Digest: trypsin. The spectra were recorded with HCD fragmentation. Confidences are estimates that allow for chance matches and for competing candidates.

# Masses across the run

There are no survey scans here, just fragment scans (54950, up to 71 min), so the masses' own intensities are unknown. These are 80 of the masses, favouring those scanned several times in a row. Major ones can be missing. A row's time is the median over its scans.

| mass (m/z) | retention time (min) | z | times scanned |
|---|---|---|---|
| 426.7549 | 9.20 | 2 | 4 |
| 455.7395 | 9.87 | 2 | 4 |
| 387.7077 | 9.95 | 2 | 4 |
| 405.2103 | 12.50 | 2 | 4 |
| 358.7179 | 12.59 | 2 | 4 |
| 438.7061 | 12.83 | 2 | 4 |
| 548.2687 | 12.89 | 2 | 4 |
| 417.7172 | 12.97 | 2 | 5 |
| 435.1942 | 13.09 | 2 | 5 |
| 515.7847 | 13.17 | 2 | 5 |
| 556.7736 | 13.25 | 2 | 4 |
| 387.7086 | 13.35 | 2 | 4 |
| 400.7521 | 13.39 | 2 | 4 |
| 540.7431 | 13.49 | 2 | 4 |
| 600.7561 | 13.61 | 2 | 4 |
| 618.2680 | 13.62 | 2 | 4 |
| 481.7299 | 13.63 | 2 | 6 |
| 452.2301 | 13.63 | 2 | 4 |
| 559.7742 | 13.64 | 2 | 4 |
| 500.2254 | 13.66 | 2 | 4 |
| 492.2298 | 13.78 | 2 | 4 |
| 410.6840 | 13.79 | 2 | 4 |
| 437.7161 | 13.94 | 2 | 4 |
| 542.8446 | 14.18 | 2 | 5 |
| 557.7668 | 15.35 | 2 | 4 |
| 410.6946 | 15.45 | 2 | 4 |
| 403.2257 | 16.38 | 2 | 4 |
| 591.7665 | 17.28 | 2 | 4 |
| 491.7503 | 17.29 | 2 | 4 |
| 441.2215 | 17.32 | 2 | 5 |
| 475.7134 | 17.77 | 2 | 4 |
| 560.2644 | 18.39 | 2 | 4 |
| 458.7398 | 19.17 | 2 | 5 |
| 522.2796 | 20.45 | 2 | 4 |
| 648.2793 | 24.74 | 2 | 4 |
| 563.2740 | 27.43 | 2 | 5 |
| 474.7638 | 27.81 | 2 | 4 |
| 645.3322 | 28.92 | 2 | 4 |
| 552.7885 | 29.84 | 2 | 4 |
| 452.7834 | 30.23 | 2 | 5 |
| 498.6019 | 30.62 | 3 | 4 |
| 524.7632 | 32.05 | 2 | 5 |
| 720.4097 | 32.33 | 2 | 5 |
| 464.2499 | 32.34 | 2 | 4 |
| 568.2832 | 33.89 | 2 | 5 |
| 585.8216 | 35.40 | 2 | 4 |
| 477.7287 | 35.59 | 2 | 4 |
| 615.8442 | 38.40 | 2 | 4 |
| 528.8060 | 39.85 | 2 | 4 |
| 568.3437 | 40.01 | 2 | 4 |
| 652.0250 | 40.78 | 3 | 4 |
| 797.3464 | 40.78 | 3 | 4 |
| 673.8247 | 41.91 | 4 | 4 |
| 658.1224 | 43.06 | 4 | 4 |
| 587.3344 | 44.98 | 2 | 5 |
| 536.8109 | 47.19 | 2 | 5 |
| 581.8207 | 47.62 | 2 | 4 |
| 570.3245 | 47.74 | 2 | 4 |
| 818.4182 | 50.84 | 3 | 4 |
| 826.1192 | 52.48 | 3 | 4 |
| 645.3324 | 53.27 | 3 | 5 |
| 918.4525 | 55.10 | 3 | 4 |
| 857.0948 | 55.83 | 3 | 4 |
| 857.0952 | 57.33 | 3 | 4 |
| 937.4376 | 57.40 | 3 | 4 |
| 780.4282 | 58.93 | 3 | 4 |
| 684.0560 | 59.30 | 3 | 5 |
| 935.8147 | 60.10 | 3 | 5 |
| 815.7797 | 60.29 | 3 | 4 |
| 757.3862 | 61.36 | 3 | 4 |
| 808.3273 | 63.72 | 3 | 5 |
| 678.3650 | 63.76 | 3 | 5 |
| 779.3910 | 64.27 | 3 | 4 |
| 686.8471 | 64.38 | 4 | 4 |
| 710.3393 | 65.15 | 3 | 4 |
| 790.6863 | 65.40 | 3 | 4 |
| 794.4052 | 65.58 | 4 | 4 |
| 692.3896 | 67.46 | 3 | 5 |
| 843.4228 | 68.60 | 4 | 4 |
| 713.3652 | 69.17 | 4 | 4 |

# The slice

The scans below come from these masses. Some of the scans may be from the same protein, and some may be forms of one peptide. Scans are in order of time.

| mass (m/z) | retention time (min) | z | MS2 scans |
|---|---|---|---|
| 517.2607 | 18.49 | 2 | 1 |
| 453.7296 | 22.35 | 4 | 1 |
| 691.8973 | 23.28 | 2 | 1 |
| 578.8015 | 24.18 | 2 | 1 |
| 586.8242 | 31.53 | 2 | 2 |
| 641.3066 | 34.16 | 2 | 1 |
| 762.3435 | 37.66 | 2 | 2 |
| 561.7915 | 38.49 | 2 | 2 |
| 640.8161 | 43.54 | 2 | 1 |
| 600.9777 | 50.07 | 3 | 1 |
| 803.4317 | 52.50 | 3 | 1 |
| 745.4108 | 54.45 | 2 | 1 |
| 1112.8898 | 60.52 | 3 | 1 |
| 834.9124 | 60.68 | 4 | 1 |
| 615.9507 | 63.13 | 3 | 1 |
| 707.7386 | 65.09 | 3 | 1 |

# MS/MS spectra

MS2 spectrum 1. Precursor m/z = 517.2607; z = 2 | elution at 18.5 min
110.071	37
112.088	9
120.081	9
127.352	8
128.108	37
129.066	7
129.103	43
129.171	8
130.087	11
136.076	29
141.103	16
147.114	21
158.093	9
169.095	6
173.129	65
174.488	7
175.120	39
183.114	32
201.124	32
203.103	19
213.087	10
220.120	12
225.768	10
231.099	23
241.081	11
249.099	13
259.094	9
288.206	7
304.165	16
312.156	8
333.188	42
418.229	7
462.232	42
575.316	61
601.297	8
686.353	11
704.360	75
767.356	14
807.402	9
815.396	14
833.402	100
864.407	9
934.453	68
Labelled peaks:
175.120 → y1 +R
333.188 → y3 +GT
462.232 → y4 +E
575.316 → y5 +I
704.360 → y6 +E
833.402 → y7 +E
934.453 → y8 +T
201.124 → b2 +VT
158.093 → y1-NH3
686.353 → y6-H2O
815.396 → y7-H2O
183.114 → b2-H2O
312.156 → b3-H2O
173.129 → a2
203.103 → int(TE-CO)
213.087 → int(TE-H2O)
231.099 → int(TE)
241.081 → int(EE-H2O)
259.094 → int(EE)
112.088 → imm. R-NH3
Best match: VTEEIEGTR (very strong, 99%)

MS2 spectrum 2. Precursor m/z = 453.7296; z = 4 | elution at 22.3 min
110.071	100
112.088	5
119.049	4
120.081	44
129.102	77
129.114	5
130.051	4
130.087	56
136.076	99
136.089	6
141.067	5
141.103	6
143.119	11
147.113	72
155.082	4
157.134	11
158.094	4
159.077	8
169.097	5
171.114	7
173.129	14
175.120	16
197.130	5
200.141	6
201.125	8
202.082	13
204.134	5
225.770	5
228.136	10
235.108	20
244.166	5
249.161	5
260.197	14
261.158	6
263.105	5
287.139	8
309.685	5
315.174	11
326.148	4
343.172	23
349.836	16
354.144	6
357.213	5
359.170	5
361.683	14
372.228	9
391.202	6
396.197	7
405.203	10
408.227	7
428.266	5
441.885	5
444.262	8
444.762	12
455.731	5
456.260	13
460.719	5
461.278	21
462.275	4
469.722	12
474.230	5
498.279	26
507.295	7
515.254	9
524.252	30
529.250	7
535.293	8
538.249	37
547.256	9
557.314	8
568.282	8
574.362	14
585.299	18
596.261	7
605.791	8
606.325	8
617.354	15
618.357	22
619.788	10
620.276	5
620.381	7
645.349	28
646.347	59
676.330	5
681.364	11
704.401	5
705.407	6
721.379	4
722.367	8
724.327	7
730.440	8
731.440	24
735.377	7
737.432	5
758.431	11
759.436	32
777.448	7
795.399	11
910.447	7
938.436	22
Labelled peaks:
147.113 → y1 +K
260.197 → y2 +L
461.278 → y4 +SN
574.362 → y5 +L
737.432 → y6 +Y
735.377 → y12++
343.172 → b3 +RGE
456.260 → b4 +I
585.299 → b5 +E
722.367 → b6 +H
361.683 → b6++
405.203 → b7++ +S
938.436 → b8 +E
469.722 → b8++
538.249 → b9++ +H
359.170 → b9+++
619.788 → b10++ +Y
676.330 → b11++ +L
129.102 → y1-H2O
130.087 → y1-NH3
357.213 → y3-NH3
605.791 → y10-NH3++
326.148 → b3-NH3
568.282 → b5-NH3
396.197 → b7-H2O++
460.719 → b8-H2O++
529.250 → b9-H2O++
129.114 → a1
315.174 → a3
428.266 → a4
910.447 → a8
173.129 → int(LS-CO)
200.141 → int(NL-CO)
201.125 → int(LS)
202.082 → int(SN)
228.136 → int(NL)
354.144 → int(EHS)
110.071 → imm. H
112.088 → imm. R-NH3
136.076 → imm. Y
Best match: RGEIEHSEHYLSNLK (very strong, 99%)

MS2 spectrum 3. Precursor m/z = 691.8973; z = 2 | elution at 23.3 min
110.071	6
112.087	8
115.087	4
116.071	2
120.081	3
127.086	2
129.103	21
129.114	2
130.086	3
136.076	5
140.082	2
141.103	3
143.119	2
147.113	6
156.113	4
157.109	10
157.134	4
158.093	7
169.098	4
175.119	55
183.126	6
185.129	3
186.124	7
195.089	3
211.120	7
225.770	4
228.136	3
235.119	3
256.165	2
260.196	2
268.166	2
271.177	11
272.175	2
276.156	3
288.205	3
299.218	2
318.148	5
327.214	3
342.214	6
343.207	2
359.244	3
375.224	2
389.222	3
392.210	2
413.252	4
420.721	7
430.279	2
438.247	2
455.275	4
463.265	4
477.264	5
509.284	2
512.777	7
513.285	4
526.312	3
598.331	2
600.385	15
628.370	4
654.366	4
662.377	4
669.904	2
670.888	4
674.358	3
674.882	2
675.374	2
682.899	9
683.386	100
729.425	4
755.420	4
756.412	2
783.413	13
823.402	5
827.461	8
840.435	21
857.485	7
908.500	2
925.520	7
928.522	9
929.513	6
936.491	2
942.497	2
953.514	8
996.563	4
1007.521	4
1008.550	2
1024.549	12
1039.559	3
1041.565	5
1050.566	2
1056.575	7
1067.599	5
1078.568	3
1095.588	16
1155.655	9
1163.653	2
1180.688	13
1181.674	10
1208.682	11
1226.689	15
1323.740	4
Labelled peaks:
175.119 → y1 +R
288.205 → y2 +L
359.244 → y3 +A
430.279 → y4 +A
600.385 → y6 +GI
729.425 → y7 +E
857.485 → y8 +Q
928.522 → y9 +A
1056.575 → y10 +Q
1155.655 → y11 +V
1226.689 → y12 +A
327.214 → b3 +RAV
455.275 → b4 +Q
526.312 → b5 +A
654.366 → b6 +Q
783.413 → b7 +E
392.210 → b7++
840.435 → b8 +G
420.721 → b8++
953.514 → b9 +I
477.264 → b9++
1024.549 → b10 +A
512.777 → b10++
1095.588 → b11 +A
1208.682 → b12 +L
157.109 → y1-H2O
158.093 → y1-NH3
271.177 → y2-NH3
342.214 → y3-NH3
413.252 → y4-NH3
1039.559 → y10-NH3
211.120 → b2-NH3
438.247 → b4-NH3
509.284 → b5-NH3
823.402 → b8-NH3
936.491 → b9-NH3
1007.521 → b10-NH3
1078.568 → b11-NH3
129.114 → a1
299.218 → a3
755.420 → a7
925.520 → a9
996.563 → a10
1067.599 → a11
1180.688 → a12
682.899 → precursor-H2O++
683.386 → precursor-NH3++
157.134 → int(IA-CO)
185.129 → int(IA)
228.136 → int(VQ)
256.165 → int(IAA)
112.087 → imm. R-NH3
Best match: RAVQAQEGIAALR (very strong, 99%)

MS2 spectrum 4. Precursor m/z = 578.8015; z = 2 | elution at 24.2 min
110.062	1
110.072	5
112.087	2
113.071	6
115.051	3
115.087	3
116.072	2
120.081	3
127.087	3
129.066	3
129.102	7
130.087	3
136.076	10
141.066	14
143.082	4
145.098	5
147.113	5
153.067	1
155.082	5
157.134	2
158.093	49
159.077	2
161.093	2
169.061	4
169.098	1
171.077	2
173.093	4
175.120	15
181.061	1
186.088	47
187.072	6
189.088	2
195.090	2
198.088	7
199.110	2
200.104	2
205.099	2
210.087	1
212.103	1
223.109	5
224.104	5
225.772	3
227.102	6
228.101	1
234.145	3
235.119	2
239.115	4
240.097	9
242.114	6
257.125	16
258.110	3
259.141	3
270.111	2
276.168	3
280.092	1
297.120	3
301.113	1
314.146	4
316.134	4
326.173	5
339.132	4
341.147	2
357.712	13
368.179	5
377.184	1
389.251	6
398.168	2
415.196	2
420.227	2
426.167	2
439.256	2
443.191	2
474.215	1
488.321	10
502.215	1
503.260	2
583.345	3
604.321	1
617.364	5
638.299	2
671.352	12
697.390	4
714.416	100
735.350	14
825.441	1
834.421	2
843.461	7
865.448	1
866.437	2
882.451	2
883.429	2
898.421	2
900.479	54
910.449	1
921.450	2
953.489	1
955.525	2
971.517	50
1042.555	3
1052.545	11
Labelled peaks:
175.120 → y1 +R
276.168 → y2 +T
389.251 → y3 +L
488.321 → y4 +V
617.364 → y5 +E
714.416 → y6 +P
357.712 → y6++
843.461 → y7 +E
900.479 → y8 +G
971.517 → y9 +A
1042.555 → y10 +A
186.088 → b2 +NA
257.125 → b3 +A
314.146 → b4 +G
443.191 → b5 +E
259.141 → y2-NH3
697.390 → y6-NH3
825.441 → y7-H2O
169.061 → b2-NH3
239.115 → b3-H2O
240.097 → b3-NH3
297.120 → b4-NH3
426.167 → b5-NH3
158.093 → a2
415.196 → a5
115.087 → int(AA-CO)
129.066 → int(AG)
143.082 → int(AA)
159.077 → int(GE-CO)
187.072 → int(GE)
199.110 → int(EP-CO)
200.104 → int(AAG)
227.102 → int(EP)
258.110 → int(AGE)
326.173 → int(PEV)
439.256 → int(PEVL)
112.087 → imm. R-NH3
Best match: NAAGEPEVLTR (very strong, 99%)
Looks chimeric with: ATSYPAM[+15.9949]WSK, charge 2, m/z 579.27; its peaks: y1 147.113, b2 173.093, y2 234.145, y3 420.227, y5 638.299, y6 735.350, y7 898.421

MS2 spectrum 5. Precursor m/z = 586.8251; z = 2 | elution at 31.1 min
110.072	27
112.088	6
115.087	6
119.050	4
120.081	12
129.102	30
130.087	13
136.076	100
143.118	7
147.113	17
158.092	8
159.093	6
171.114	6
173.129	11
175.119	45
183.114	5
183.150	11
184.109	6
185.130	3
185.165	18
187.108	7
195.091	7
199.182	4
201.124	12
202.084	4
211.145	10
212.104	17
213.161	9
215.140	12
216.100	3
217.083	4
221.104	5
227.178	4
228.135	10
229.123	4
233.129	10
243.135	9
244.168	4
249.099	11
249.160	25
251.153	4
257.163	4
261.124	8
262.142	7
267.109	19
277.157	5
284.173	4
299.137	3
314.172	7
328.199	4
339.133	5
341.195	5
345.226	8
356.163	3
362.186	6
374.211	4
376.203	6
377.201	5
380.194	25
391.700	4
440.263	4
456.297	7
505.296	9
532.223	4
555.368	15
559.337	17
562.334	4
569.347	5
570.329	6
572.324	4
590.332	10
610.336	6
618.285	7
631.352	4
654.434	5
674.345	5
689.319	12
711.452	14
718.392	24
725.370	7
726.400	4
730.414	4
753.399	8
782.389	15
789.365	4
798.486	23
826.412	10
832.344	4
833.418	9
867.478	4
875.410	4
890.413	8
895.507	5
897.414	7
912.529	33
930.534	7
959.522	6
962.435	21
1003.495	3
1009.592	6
Labelled peaks:
187.108 → y2 +PA
456.297 → y4 +LR
555.368 → y5 +V
654.434 → y6 +V
711.452 → y7 +G
798.486 → y8 +S
912.529 → y9 +N
1009.592 → y10 +P
505.296 → y10++
261.124 → b2 +YP
618.285 → b6
895.507 → y9-NH3
233.129 → a2
299.137 → int(PNS)
112.088 → imm. R-NH3
136.076 → imm. Y
Best match: YPNSGVVLRPA (very strong, 99%)

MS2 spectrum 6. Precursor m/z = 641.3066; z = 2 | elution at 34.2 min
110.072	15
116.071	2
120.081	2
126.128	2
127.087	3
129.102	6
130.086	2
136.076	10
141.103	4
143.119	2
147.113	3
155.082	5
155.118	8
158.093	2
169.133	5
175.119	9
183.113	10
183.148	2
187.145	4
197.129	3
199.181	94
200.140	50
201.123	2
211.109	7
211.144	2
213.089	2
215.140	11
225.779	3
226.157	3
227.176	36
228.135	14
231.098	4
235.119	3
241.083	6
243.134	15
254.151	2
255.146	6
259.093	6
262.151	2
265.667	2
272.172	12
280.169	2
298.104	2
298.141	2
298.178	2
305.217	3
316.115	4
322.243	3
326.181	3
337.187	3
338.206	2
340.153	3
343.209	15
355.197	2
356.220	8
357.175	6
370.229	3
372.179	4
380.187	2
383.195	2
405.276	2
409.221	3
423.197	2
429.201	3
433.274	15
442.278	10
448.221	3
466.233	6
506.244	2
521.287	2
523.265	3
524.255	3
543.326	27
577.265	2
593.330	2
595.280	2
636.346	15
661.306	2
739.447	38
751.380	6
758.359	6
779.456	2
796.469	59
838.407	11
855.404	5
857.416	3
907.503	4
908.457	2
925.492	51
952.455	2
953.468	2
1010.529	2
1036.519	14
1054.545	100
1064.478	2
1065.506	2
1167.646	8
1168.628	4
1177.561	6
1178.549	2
Labelled peaks:
175.119 → y1 +R
262.151 → y2 +S
409.221 → y3 +F
523.265 → y4 +N
636.346 → y5 +L
751.380 → y6 +D
838.407 → y7 +S
228.135 → b2 +NL
357.175 → b3 +E
158.093 → y1-NH3
211.109 → b2-NH3
340.153 → b3-NH3
200.140 → a2
120.081 → imm. F
Best match: NLESSDLNFSR (very strong, 99%)
Looks chimeric with: IIEEGPVTVAPR, charge 2, m/z 640.86; its peaks: b2 227.176, y2 272.172, y3 343.209, b3 356.220, y4 442.278, y5 543.326, y7 739.447, y8 796.469, y11 1167.646

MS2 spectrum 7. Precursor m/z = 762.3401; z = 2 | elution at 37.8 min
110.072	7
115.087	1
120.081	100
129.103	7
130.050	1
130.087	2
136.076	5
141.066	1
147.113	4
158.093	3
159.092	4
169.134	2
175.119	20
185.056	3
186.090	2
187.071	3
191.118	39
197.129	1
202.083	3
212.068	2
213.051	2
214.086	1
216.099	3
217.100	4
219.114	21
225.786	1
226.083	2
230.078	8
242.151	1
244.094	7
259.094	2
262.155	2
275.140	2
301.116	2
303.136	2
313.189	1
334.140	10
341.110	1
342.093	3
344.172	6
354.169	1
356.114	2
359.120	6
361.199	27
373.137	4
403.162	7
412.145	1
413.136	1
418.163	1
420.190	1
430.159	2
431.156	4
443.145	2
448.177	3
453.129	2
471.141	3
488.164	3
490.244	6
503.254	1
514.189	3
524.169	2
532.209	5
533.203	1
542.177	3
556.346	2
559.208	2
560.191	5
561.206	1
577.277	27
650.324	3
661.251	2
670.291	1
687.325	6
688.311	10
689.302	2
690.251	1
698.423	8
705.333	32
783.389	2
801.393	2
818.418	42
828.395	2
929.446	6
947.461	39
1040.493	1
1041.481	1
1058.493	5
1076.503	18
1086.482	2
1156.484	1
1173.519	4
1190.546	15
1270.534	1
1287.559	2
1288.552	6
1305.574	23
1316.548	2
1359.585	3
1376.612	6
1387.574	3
Labelled peaks:
175.119 → y1 +R
361.199 → y2 +W
490.244 → y3 +E
577.277 → y4 +S
705.333 → y5 +Q
818.418 → y6 +L
947.461 → y7 +E
1076.503 → y8 +E
1190.546 → y9 +N
1305.574 → y10 +D
1376.612 → y11 +A
219.114 → b2 +FA
334.140 → b3 +D
158.093 → y1-NH3
344.172 → y2-NH3
687.325 → y5-H2O
688.311 → y5-NH3
801.393 → y6-NH3
929.446 → y7-H2O
1058.493 → y8-H2O
1173.519 → y9-NH3
1287.559 → y10-H2O
1288.552 → y10-NH3
1359.585 → y11-NH3
431.156 → b4-NH3
191.118 → a2
187.071 → int(AD)
202.083 → int(DN-CO)
216.099 → int(QS)
226.083 → int(NE-H2O)
230.078 → int(DN)
242.151 → int(LQ)
244.094 → int(NE)
259.094 → int(EE)
301.116 → int(ADN)
341.110 → int(DNE-H2O)
359.120 → int(DNE)
373.137 → int(NEE)
403.162 → int(SEW)
430.159 → int(ADNE)
488.164 → int(DNEE)
120.081 → imm. F
159.092 → imm. W
Best match: FADNEELQSEWR (very strong, 99%)

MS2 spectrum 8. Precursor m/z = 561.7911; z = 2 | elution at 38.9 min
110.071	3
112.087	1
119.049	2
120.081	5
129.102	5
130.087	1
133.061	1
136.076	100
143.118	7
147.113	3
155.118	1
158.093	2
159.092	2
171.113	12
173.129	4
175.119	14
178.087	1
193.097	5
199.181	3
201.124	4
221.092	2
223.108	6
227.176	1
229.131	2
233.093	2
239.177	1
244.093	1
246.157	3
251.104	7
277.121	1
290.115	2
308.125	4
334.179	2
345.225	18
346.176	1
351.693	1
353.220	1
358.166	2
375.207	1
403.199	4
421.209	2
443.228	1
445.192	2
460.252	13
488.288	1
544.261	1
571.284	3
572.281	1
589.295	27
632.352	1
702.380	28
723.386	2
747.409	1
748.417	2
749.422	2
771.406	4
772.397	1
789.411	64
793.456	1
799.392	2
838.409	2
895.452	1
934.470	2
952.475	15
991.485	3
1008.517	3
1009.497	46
Labelled peaks:
175.119 → y1 +R
246.157 → y2 +A
345.225 → y3 +V
460.252 → y4 +D
589.295 → y5 +E
702.380 → y6 +L
351.693 → y6++
789.411 → y7 +S
952.475 → y8 +Y
1009.497 → y9 +G
171.113 → b2 +LG
334.179 → b3 +Y
421.209 → b4 +S
158.093 → y1-NH3
229.131 → y2-NH3
443.228 → y4-NH3
571.284 → y5-H2O
771.406 → y7-H2O
934.470 → y8-H2O
991.485 → y9-H2O
403.199 → b4-H2O
143.118 → a2
173.129 → int(SL-CO)
193.097 → int(GY-CO)
201.124 → int(SL)
221.092 → int(GY)
223.108 → int(YS-CO)
233.093 → int(YS-H2O)
251.104 → int(YS)
290.115 → int(GYS-H2O)
308.125 → int(GYS)
445.192 → int(SLED)
112.087 → imm. R-NH3
136.076 → imm. Y
Best match: LGYSLEDVAR (weak, 50%) / IGYSLEDVAR (weak, 50%)
The sequence fits with Ile and with Leu.

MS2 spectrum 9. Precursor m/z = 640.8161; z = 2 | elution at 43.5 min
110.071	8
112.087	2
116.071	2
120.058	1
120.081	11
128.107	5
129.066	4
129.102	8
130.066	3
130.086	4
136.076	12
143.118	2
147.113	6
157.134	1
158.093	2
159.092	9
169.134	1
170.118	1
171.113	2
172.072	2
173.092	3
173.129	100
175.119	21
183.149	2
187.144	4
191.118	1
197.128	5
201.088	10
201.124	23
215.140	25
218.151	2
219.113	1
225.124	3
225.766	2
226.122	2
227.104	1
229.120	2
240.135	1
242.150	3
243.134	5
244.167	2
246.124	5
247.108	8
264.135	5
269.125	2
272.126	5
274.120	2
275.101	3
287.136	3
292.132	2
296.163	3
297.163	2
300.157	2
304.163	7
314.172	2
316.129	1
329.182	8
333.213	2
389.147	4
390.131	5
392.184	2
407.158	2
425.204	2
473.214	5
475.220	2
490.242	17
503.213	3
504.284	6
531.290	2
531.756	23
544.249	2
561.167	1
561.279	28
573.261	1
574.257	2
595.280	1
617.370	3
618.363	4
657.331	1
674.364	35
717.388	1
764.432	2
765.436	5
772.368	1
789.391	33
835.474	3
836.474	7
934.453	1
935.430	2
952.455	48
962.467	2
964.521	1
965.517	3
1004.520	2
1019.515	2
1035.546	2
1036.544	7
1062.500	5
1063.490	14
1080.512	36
Labelled peaks:
175.119 → y1 +R
304.163 → y2 +E
490.242 → y3 +W
561.279 → y4 +A
674.364 → y5 +L
789.391 → y6 +D
952.455 → y7 +Y
1080.512 → y8 +Q
201.124 → b2 +SI
329.182 → b3 +Q
158.093 → y1-NH3
287.136 → y2-NH3
473.214 → y3-NH3
544.249 → y4-NH3
657.331 → y5-NH3
772.368 → y6-NH3
934.453 → y7-H2O
935.430 → y7-NH3
1062.500 → y8-H2O
1063.490 → y8-NH3
531.756 → y8-H2O++
475.220 → b4-NH3
173.129 → a2
229.120 → int(DL)
242.150 → int(IQ)
264.135 → int(QY-CO)
292.132 → int(QY)
300.157 → int(DLA)
316.129 → int(WE)
392.184 → int(YDL)
407.158 → int(QYD)
112.087 → imm. R-NH3
136.076 → imm. Y
159.092 → imm. W
Best match: SIQYDLAWER (very strong, 99%)
Looks chimeric with: EIAEAFLGNSVK, charge 2, m/z 639.34; its peaks: y1 147.113, b2 243.134, b3 314.172, y3 333.213, y7 764.432, y8 835.474, y10 1035.546

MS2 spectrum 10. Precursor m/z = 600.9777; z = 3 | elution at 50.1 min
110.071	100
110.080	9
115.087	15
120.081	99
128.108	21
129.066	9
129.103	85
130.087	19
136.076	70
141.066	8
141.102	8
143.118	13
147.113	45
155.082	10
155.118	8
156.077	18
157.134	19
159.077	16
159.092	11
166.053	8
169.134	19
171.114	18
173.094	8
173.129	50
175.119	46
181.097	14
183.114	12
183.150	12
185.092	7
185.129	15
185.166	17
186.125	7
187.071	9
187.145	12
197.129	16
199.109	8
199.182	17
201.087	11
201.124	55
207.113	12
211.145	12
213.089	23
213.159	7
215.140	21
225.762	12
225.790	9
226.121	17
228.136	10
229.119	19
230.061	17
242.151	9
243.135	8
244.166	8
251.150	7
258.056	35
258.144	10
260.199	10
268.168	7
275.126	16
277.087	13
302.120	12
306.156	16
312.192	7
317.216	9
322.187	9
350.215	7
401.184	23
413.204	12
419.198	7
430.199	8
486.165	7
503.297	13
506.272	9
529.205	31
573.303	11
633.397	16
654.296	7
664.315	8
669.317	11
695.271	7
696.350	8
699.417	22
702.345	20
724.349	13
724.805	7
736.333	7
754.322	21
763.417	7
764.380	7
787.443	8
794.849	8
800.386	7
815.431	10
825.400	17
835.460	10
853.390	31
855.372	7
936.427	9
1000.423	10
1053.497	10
Labelled peaks:
147.113 → y1 +K
633.397 → y5
835.460 → y7 +SD
529.205 → b4
754.322 → b6 +PQ
853.390 → b7 +V
1053.497 → b9 +IS
129.103 → y1-H2O
130.087 → y1-NH3
413.204 → int(ISDP)
110.071 → imm. H
120.081 → imm. F
136.076 → imm. Y
Best match: HDFEPQVISDPLLYK (weak, 60%)

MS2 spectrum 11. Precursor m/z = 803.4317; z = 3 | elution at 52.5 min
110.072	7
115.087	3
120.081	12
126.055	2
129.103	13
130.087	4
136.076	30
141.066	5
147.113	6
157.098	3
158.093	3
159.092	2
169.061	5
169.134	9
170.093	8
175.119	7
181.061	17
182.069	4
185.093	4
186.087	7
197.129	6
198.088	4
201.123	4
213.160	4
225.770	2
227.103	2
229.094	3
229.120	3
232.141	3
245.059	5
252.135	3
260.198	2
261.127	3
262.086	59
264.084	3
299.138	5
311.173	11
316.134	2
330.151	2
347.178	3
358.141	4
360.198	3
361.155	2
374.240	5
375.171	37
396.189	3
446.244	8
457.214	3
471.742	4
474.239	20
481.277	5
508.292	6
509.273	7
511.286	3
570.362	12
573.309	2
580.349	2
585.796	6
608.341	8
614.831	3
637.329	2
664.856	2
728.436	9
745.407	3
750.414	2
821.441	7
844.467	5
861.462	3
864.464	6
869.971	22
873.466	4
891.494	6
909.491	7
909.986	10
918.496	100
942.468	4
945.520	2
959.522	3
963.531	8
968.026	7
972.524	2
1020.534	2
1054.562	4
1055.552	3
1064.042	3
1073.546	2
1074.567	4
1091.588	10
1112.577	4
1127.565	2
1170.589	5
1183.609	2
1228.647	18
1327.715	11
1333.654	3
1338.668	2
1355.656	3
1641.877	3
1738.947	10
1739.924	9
Labelled peaks:
175.119 → y1 +R
232.141 → y2 +G
508.292 → y4 +YL
637.329 → y5 +E
750.414 → y6 +L
864.464 → y7 +N
963.531 → y8 +V
1091.588 → y9 +Q
1228.647 → y10 +H
614.831 → y10++
1327.715 → y11 +V
1641.877 → y15
821.441 → y15++
869.971 → y16++ +P
918.496 → y17++ +P
968.026 → y18++ +V
262.086 → b2 +NM[+15.9949]
375.171 → b3 +L
474.239 → b4 +V
573.309 → b5 +V
158.093 → y1-NH3
945.520 → y8-H2O
1074.567 → y9-NH3
861.462 → y16-NH3++
909.491 → y17-H2O++
909.986 → y17-NH3++
959.522 → y18-NH3++
198.088 → b2-CH4SO
245.059 → b2-NH3
311.173 → b3-CH4SO
358.141 → b3-NH3
457.214 → b4-NH3
347.178 → a3
446.244 → a4
169.134 → int(VP-CO)
197.129 → int(VP)
213.160 → int(LV)
252.135 → int(PPG)
261.127 → int(M[+15.9949]L)
299.138 → int(PGSG)
360.198 → int(M[+15.9949]LV)
396.189 → int(PPGSG)
509.273 → int(PPGSGI)
511.286 → int(PGSGIV)
110.072 → imm. H
136.076 → imm. Y
Best match: NM[+15.9949]LVVPPGSGIVHQVNLEYLGR (very strong, 99%)

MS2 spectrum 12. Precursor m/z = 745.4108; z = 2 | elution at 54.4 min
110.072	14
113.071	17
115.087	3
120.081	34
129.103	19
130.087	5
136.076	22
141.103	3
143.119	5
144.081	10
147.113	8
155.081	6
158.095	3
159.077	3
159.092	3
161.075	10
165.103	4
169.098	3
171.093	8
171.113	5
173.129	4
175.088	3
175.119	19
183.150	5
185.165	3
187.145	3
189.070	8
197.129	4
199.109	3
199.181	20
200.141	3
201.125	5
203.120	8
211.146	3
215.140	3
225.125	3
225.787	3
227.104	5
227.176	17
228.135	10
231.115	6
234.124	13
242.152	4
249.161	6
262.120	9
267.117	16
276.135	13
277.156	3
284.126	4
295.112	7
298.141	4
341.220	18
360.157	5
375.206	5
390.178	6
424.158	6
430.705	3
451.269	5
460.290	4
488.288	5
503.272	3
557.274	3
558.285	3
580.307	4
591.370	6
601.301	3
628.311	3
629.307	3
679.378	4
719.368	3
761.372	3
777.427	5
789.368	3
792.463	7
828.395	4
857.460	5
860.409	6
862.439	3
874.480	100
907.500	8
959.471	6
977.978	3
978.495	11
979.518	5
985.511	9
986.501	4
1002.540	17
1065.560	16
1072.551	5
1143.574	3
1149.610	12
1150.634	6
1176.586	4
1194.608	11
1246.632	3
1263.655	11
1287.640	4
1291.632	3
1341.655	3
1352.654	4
Labelled peaks:
175.119 → y1 +R
777.427 → y7
874.480 → y8 +P
1002.540 → y9 +Q
1149.610 → y10 +F
1263.655 → y11 +N
227.176 → b2 +IL
341.220 → b3 +N
488.288 → b4 +F
158.095 → y1-NH3
857.460 → y8-NH3
985.511 → y9-NH3
1246.632 → y11-NH3
199.181 → a2
284.126 → int(PGE)
375.206 → int(LNF)
390.178 → int(NFQ)
601.301 → int(PGEAFV)
120.081 → imm. F
Best match: ILNFQPGEAFVVR (very strong, 99%)

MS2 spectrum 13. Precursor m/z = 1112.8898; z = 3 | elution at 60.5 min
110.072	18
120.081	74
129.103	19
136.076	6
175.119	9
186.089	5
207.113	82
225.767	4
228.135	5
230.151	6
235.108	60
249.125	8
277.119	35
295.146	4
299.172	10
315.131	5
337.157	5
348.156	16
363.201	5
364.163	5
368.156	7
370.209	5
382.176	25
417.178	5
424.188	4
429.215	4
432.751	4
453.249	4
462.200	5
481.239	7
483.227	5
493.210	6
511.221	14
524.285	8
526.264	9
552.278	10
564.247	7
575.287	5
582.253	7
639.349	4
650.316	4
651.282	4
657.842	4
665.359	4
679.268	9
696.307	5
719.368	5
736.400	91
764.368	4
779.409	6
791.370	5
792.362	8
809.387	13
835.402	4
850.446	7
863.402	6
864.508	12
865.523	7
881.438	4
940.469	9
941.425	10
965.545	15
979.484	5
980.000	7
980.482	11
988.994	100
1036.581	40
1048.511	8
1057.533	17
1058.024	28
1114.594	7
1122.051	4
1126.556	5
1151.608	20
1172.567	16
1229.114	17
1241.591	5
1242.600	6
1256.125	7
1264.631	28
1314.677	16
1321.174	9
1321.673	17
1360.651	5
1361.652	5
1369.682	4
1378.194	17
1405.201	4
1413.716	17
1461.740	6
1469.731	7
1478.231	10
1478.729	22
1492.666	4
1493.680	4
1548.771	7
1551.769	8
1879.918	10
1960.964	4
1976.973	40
Labelled peaks:
175.119 → y1 +R
363.201 → y3 +TS
526.264 → y4 +Y
639.349 → y5 +I
736.400 → y6 +P
864.508 → y7 +K
432.751 → y7++
965.545 → y8 +T
1036.581 → y9 +A
1151.608 → y10 +D
1314.677 → y11 +Y
657.842 → y11++
1461.740 → y12 +F
1548.771 → y13 +S
1879.918 → y16 +PSF
940.469 → y16++
1976.973 → y17 +P
988.994 → y17++
1057.533 → y18++ +H
1122.051 → y19++ +E
1172.567 → y20++ +T
1229.114 → y21++ +L
1264.631 → y22++ +A
1321.174 → y23++ +L
1378.194 → y24++ +N
1413.716 → y25++ +A
1478.231 → y26++ +E
1551.769 → y27++ +F
235.108 → b2 +SF
382.176 → b3 +F
511.221 → b4 +E
582.253 → b5 +A
696.307 → b6 +N
809.387 → b7 +L
1360.651 → b12
719.368 → y6-NH3
980.000 → y17-H2O++
980.482 → y17-NH3++
1048.511 → y18-H2O++
1256.125 → y22-NH3++
1369.682 → y24-NH3++
1405.201 → y25-NH3++
1469.731 → y26-NH3++
364.163 → b3-H2O
493.210 → b4-H2O
564.247 → b5-H2O
679.268 → b6-NH3
791.370 → b7-H2O
792.362 → b7-NH3
863.402 → b8-NH3
1478.729 → b26-H2O++
207.113 → a2
483.227 → a4
186.089 → int(AN)
228.135 → int(NL)
230.151 → int(TK)
249.125 → int(FE-CO)
277.119 → int(FE)
295.146 → int(FF)
299.172 → int(ANL)
315.131 → int(EAN)
348.156 → int(FEA)
368.156 → int(TEH)
370.209 → int(ANLA)
424.188 → int(FFE)
429.215 → int(PPSF)
462.200 → int(FEAN)
481.239 → int(LTEH)
110.072 → imm. H
120.081 → imm. F
136.076 → imm. Y
1321.673 → y23++ M+1
1361.652 → b12 M+1
Best match: SFFEANLALTEHPPSFSFYDATKPIYTSR (strong, 90%)

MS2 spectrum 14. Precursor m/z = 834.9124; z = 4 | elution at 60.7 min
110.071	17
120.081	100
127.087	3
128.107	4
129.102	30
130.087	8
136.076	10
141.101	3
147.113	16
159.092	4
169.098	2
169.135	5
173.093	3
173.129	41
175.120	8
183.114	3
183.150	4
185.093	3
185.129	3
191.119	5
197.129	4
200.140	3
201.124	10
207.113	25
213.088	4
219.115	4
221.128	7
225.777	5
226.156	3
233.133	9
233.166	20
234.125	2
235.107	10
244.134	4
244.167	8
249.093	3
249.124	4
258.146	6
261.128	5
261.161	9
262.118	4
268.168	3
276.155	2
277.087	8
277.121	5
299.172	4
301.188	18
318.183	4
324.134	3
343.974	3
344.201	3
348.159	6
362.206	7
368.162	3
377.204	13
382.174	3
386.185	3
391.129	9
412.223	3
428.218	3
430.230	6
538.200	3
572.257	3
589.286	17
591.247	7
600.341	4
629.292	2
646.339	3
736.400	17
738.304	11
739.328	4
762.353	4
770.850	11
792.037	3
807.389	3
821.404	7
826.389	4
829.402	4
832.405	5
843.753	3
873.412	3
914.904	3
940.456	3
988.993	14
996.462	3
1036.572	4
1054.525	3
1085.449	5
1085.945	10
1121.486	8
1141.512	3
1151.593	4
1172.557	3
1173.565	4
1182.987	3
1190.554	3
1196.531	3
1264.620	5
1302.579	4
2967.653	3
Same neutral mass as scan 13, at another charge and at about the same time. Recurring here: scan 13's y1, y6, y9, y10, y16++, y17++, y20++ and y22++.
Labelled peaks:
175.120 → y1 +R
736.400 → y6
1036.572 → y9 +ATK
1151.593 → y10 +D
940.456 → y16++
988.993 → y17++ +P
1172.557 → y20++ +TEH
1264.620 → y22++ +AL
235.107 → b2 +SF
382.174 → b3 +F
821.404 → b15++
207.113 → a2
299.172 → int(ANL)
301.188 → int(ATK)
110.071 → imm. H
120.081 → imm. F
136.076 → imm. Y
Best match: SFFEANLALTEHPPSFSFYDATKPIYTSR (strong, 90%)

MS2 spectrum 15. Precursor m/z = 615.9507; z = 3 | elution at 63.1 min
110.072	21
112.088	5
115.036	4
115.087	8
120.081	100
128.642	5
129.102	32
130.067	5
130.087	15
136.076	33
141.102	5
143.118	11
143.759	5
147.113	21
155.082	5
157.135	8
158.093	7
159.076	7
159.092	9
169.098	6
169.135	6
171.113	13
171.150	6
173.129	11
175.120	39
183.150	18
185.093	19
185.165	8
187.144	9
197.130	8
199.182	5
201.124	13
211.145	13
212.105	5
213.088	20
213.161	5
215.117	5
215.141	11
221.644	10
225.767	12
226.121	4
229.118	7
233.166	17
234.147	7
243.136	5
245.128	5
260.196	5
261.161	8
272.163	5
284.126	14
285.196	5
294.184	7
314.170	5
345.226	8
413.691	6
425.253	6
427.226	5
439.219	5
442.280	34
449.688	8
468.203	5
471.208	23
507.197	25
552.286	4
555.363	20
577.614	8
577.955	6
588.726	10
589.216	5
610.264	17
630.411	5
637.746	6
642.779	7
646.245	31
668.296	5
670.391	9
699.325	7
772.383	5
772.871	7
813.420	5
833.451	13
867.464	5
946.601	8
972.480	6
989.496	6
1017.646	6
Labelled peaks:
175.120 → y1 +R
345.226 → y3 +LG
442.280 → y4 +P
221.644 → y4++
555.363 → y5 +L
670.391 → y6 +D
833.451 → y7 +Y
642.779 → y12++
699.325 → y13++ +L
772.871 → y14++ +F
577.614 → y16+++ +SV
158.093 → y1-NH3
215.117 → y2-NH3
425.253 → y4-NH3
284.126 → b3-H2O
212.105 → int(GGP)
112.088 → imm. R-NH3
120.081 → imm. F
136.076 → imm. Y
Best match: DSVFLSGGPDYDLPLGR and a potassium ion in place of a proton (+37.956 Da), position not fixed by the fragments (strong, 90%)

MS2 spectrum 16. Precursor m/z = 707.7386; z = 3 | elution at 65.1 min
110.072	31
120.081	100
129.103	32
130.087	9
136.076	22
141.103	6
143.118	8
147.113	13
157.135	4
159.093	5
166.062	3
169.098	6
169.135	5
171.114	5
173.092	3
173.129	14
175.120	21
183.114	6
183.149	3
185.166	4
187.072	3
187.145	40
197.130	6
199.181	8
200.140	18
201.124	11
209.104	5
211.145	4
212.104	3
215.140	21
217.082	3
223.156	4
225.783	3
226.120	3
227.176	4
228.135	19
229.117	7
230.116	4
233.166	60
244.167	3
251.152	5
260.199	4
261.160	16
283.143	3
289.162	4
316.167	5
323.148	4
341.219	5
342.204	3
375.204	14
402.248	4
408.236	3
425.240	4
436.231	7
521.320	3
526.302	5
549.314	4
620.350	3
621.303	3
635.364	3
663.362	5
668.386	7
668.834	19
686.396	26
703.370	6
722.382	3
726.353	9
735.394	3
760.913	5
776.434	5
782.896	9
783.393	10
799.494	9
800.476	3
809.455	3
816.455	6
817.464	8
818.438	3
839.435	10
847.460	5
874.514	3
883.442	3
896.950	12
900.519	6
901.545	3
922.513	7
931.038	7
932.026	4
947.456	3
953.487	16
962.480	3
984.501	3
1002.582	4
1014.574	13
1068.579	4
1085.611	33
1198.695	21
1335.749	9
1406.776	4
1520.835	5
Labelled peaks:
175.120 → y1 +R
289.162 → y2 +N
402.248 → y3 +L
686.396 → y6 +GNL
799.494 → y7 +I
900.519 → y8 +T
1014.574 → y9 +N
1085.611 → y10 +A
1198.695 → y11 +L
1335.749 → y12 +H
668.386 → y12++
1406.776 → y13 +A
1520.835 → y14 +N
760.913 → y14++
817.464 → y15++ +I
931.038 → y17++ +NI
261.160 → b2 +FI
375.204 → b3 +N
1068.579 → y10-NH3
922.513 → y17-NH3++
233.166 → a2
143.118 → int(IG-CO)
171.114 → int(IG)
187.145 → int(TI-CO)
197.130 → int(TI-H2O)
199.181 → int(II-CO)
200.140 → int(IN-CO)
209.104 → int(AH)
215.140 → int(TI)
223.156 → int(HL-CO)
227.176 → int(II)
228.135 → int(IN)
251.152 → int(HL)
323.148 → int(NAH)
341.219 → int(INI)
436.231 → int(INAH)
110.072 → imm. H
120.081 → imm. F
Best match: FINIINAHLANTIGNLLNR (very strong, 99%)

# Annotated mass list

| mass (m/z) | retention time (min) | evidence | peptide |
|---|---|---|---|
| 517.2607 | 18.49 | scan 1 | VTEEIEGTR |
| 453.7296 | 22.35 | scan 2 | RGEIEHSEHYLSNLK |
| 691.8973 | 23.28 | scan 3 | RAVQAQEGIAALR |
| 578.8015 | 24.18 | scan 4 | NAAGEPEVLTR |
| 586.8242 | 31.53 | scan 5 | YPNSGVVLRPA |
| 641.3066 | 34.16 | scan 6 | NLESSDLNFSR |
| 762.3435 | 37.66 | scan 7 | FADNEELQSEWR |
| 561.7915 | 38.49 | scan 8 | LGYSLEDVAR (I or L uncertain) |
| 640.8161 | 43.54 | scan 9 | SIQYDLAWER |
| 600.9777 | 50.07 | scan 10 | HDFEPQVISDPLLYK (uncertain) |
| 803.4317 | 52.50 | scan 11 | NM[+15.9949]LVVPPGSGIVHQVNLEYLGR |
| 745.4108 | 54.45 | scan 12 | ILNFQPGEAFVVR |
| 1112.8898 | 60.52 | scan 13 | SFFEANLALTEHPPSFSFYDATKPIYTSR |
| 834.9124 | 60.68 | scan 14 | SFFEANLALTEHPPSFSFYDATKPIYTSR |
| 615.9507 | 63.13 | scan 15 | DSVFLSGGPDYDLPLGR, carrying a potassium ion in place of a proton (+37.956 Da) at an undetermined site |
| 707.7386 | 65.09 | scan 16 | FINIINAHLANTIGNLLNR |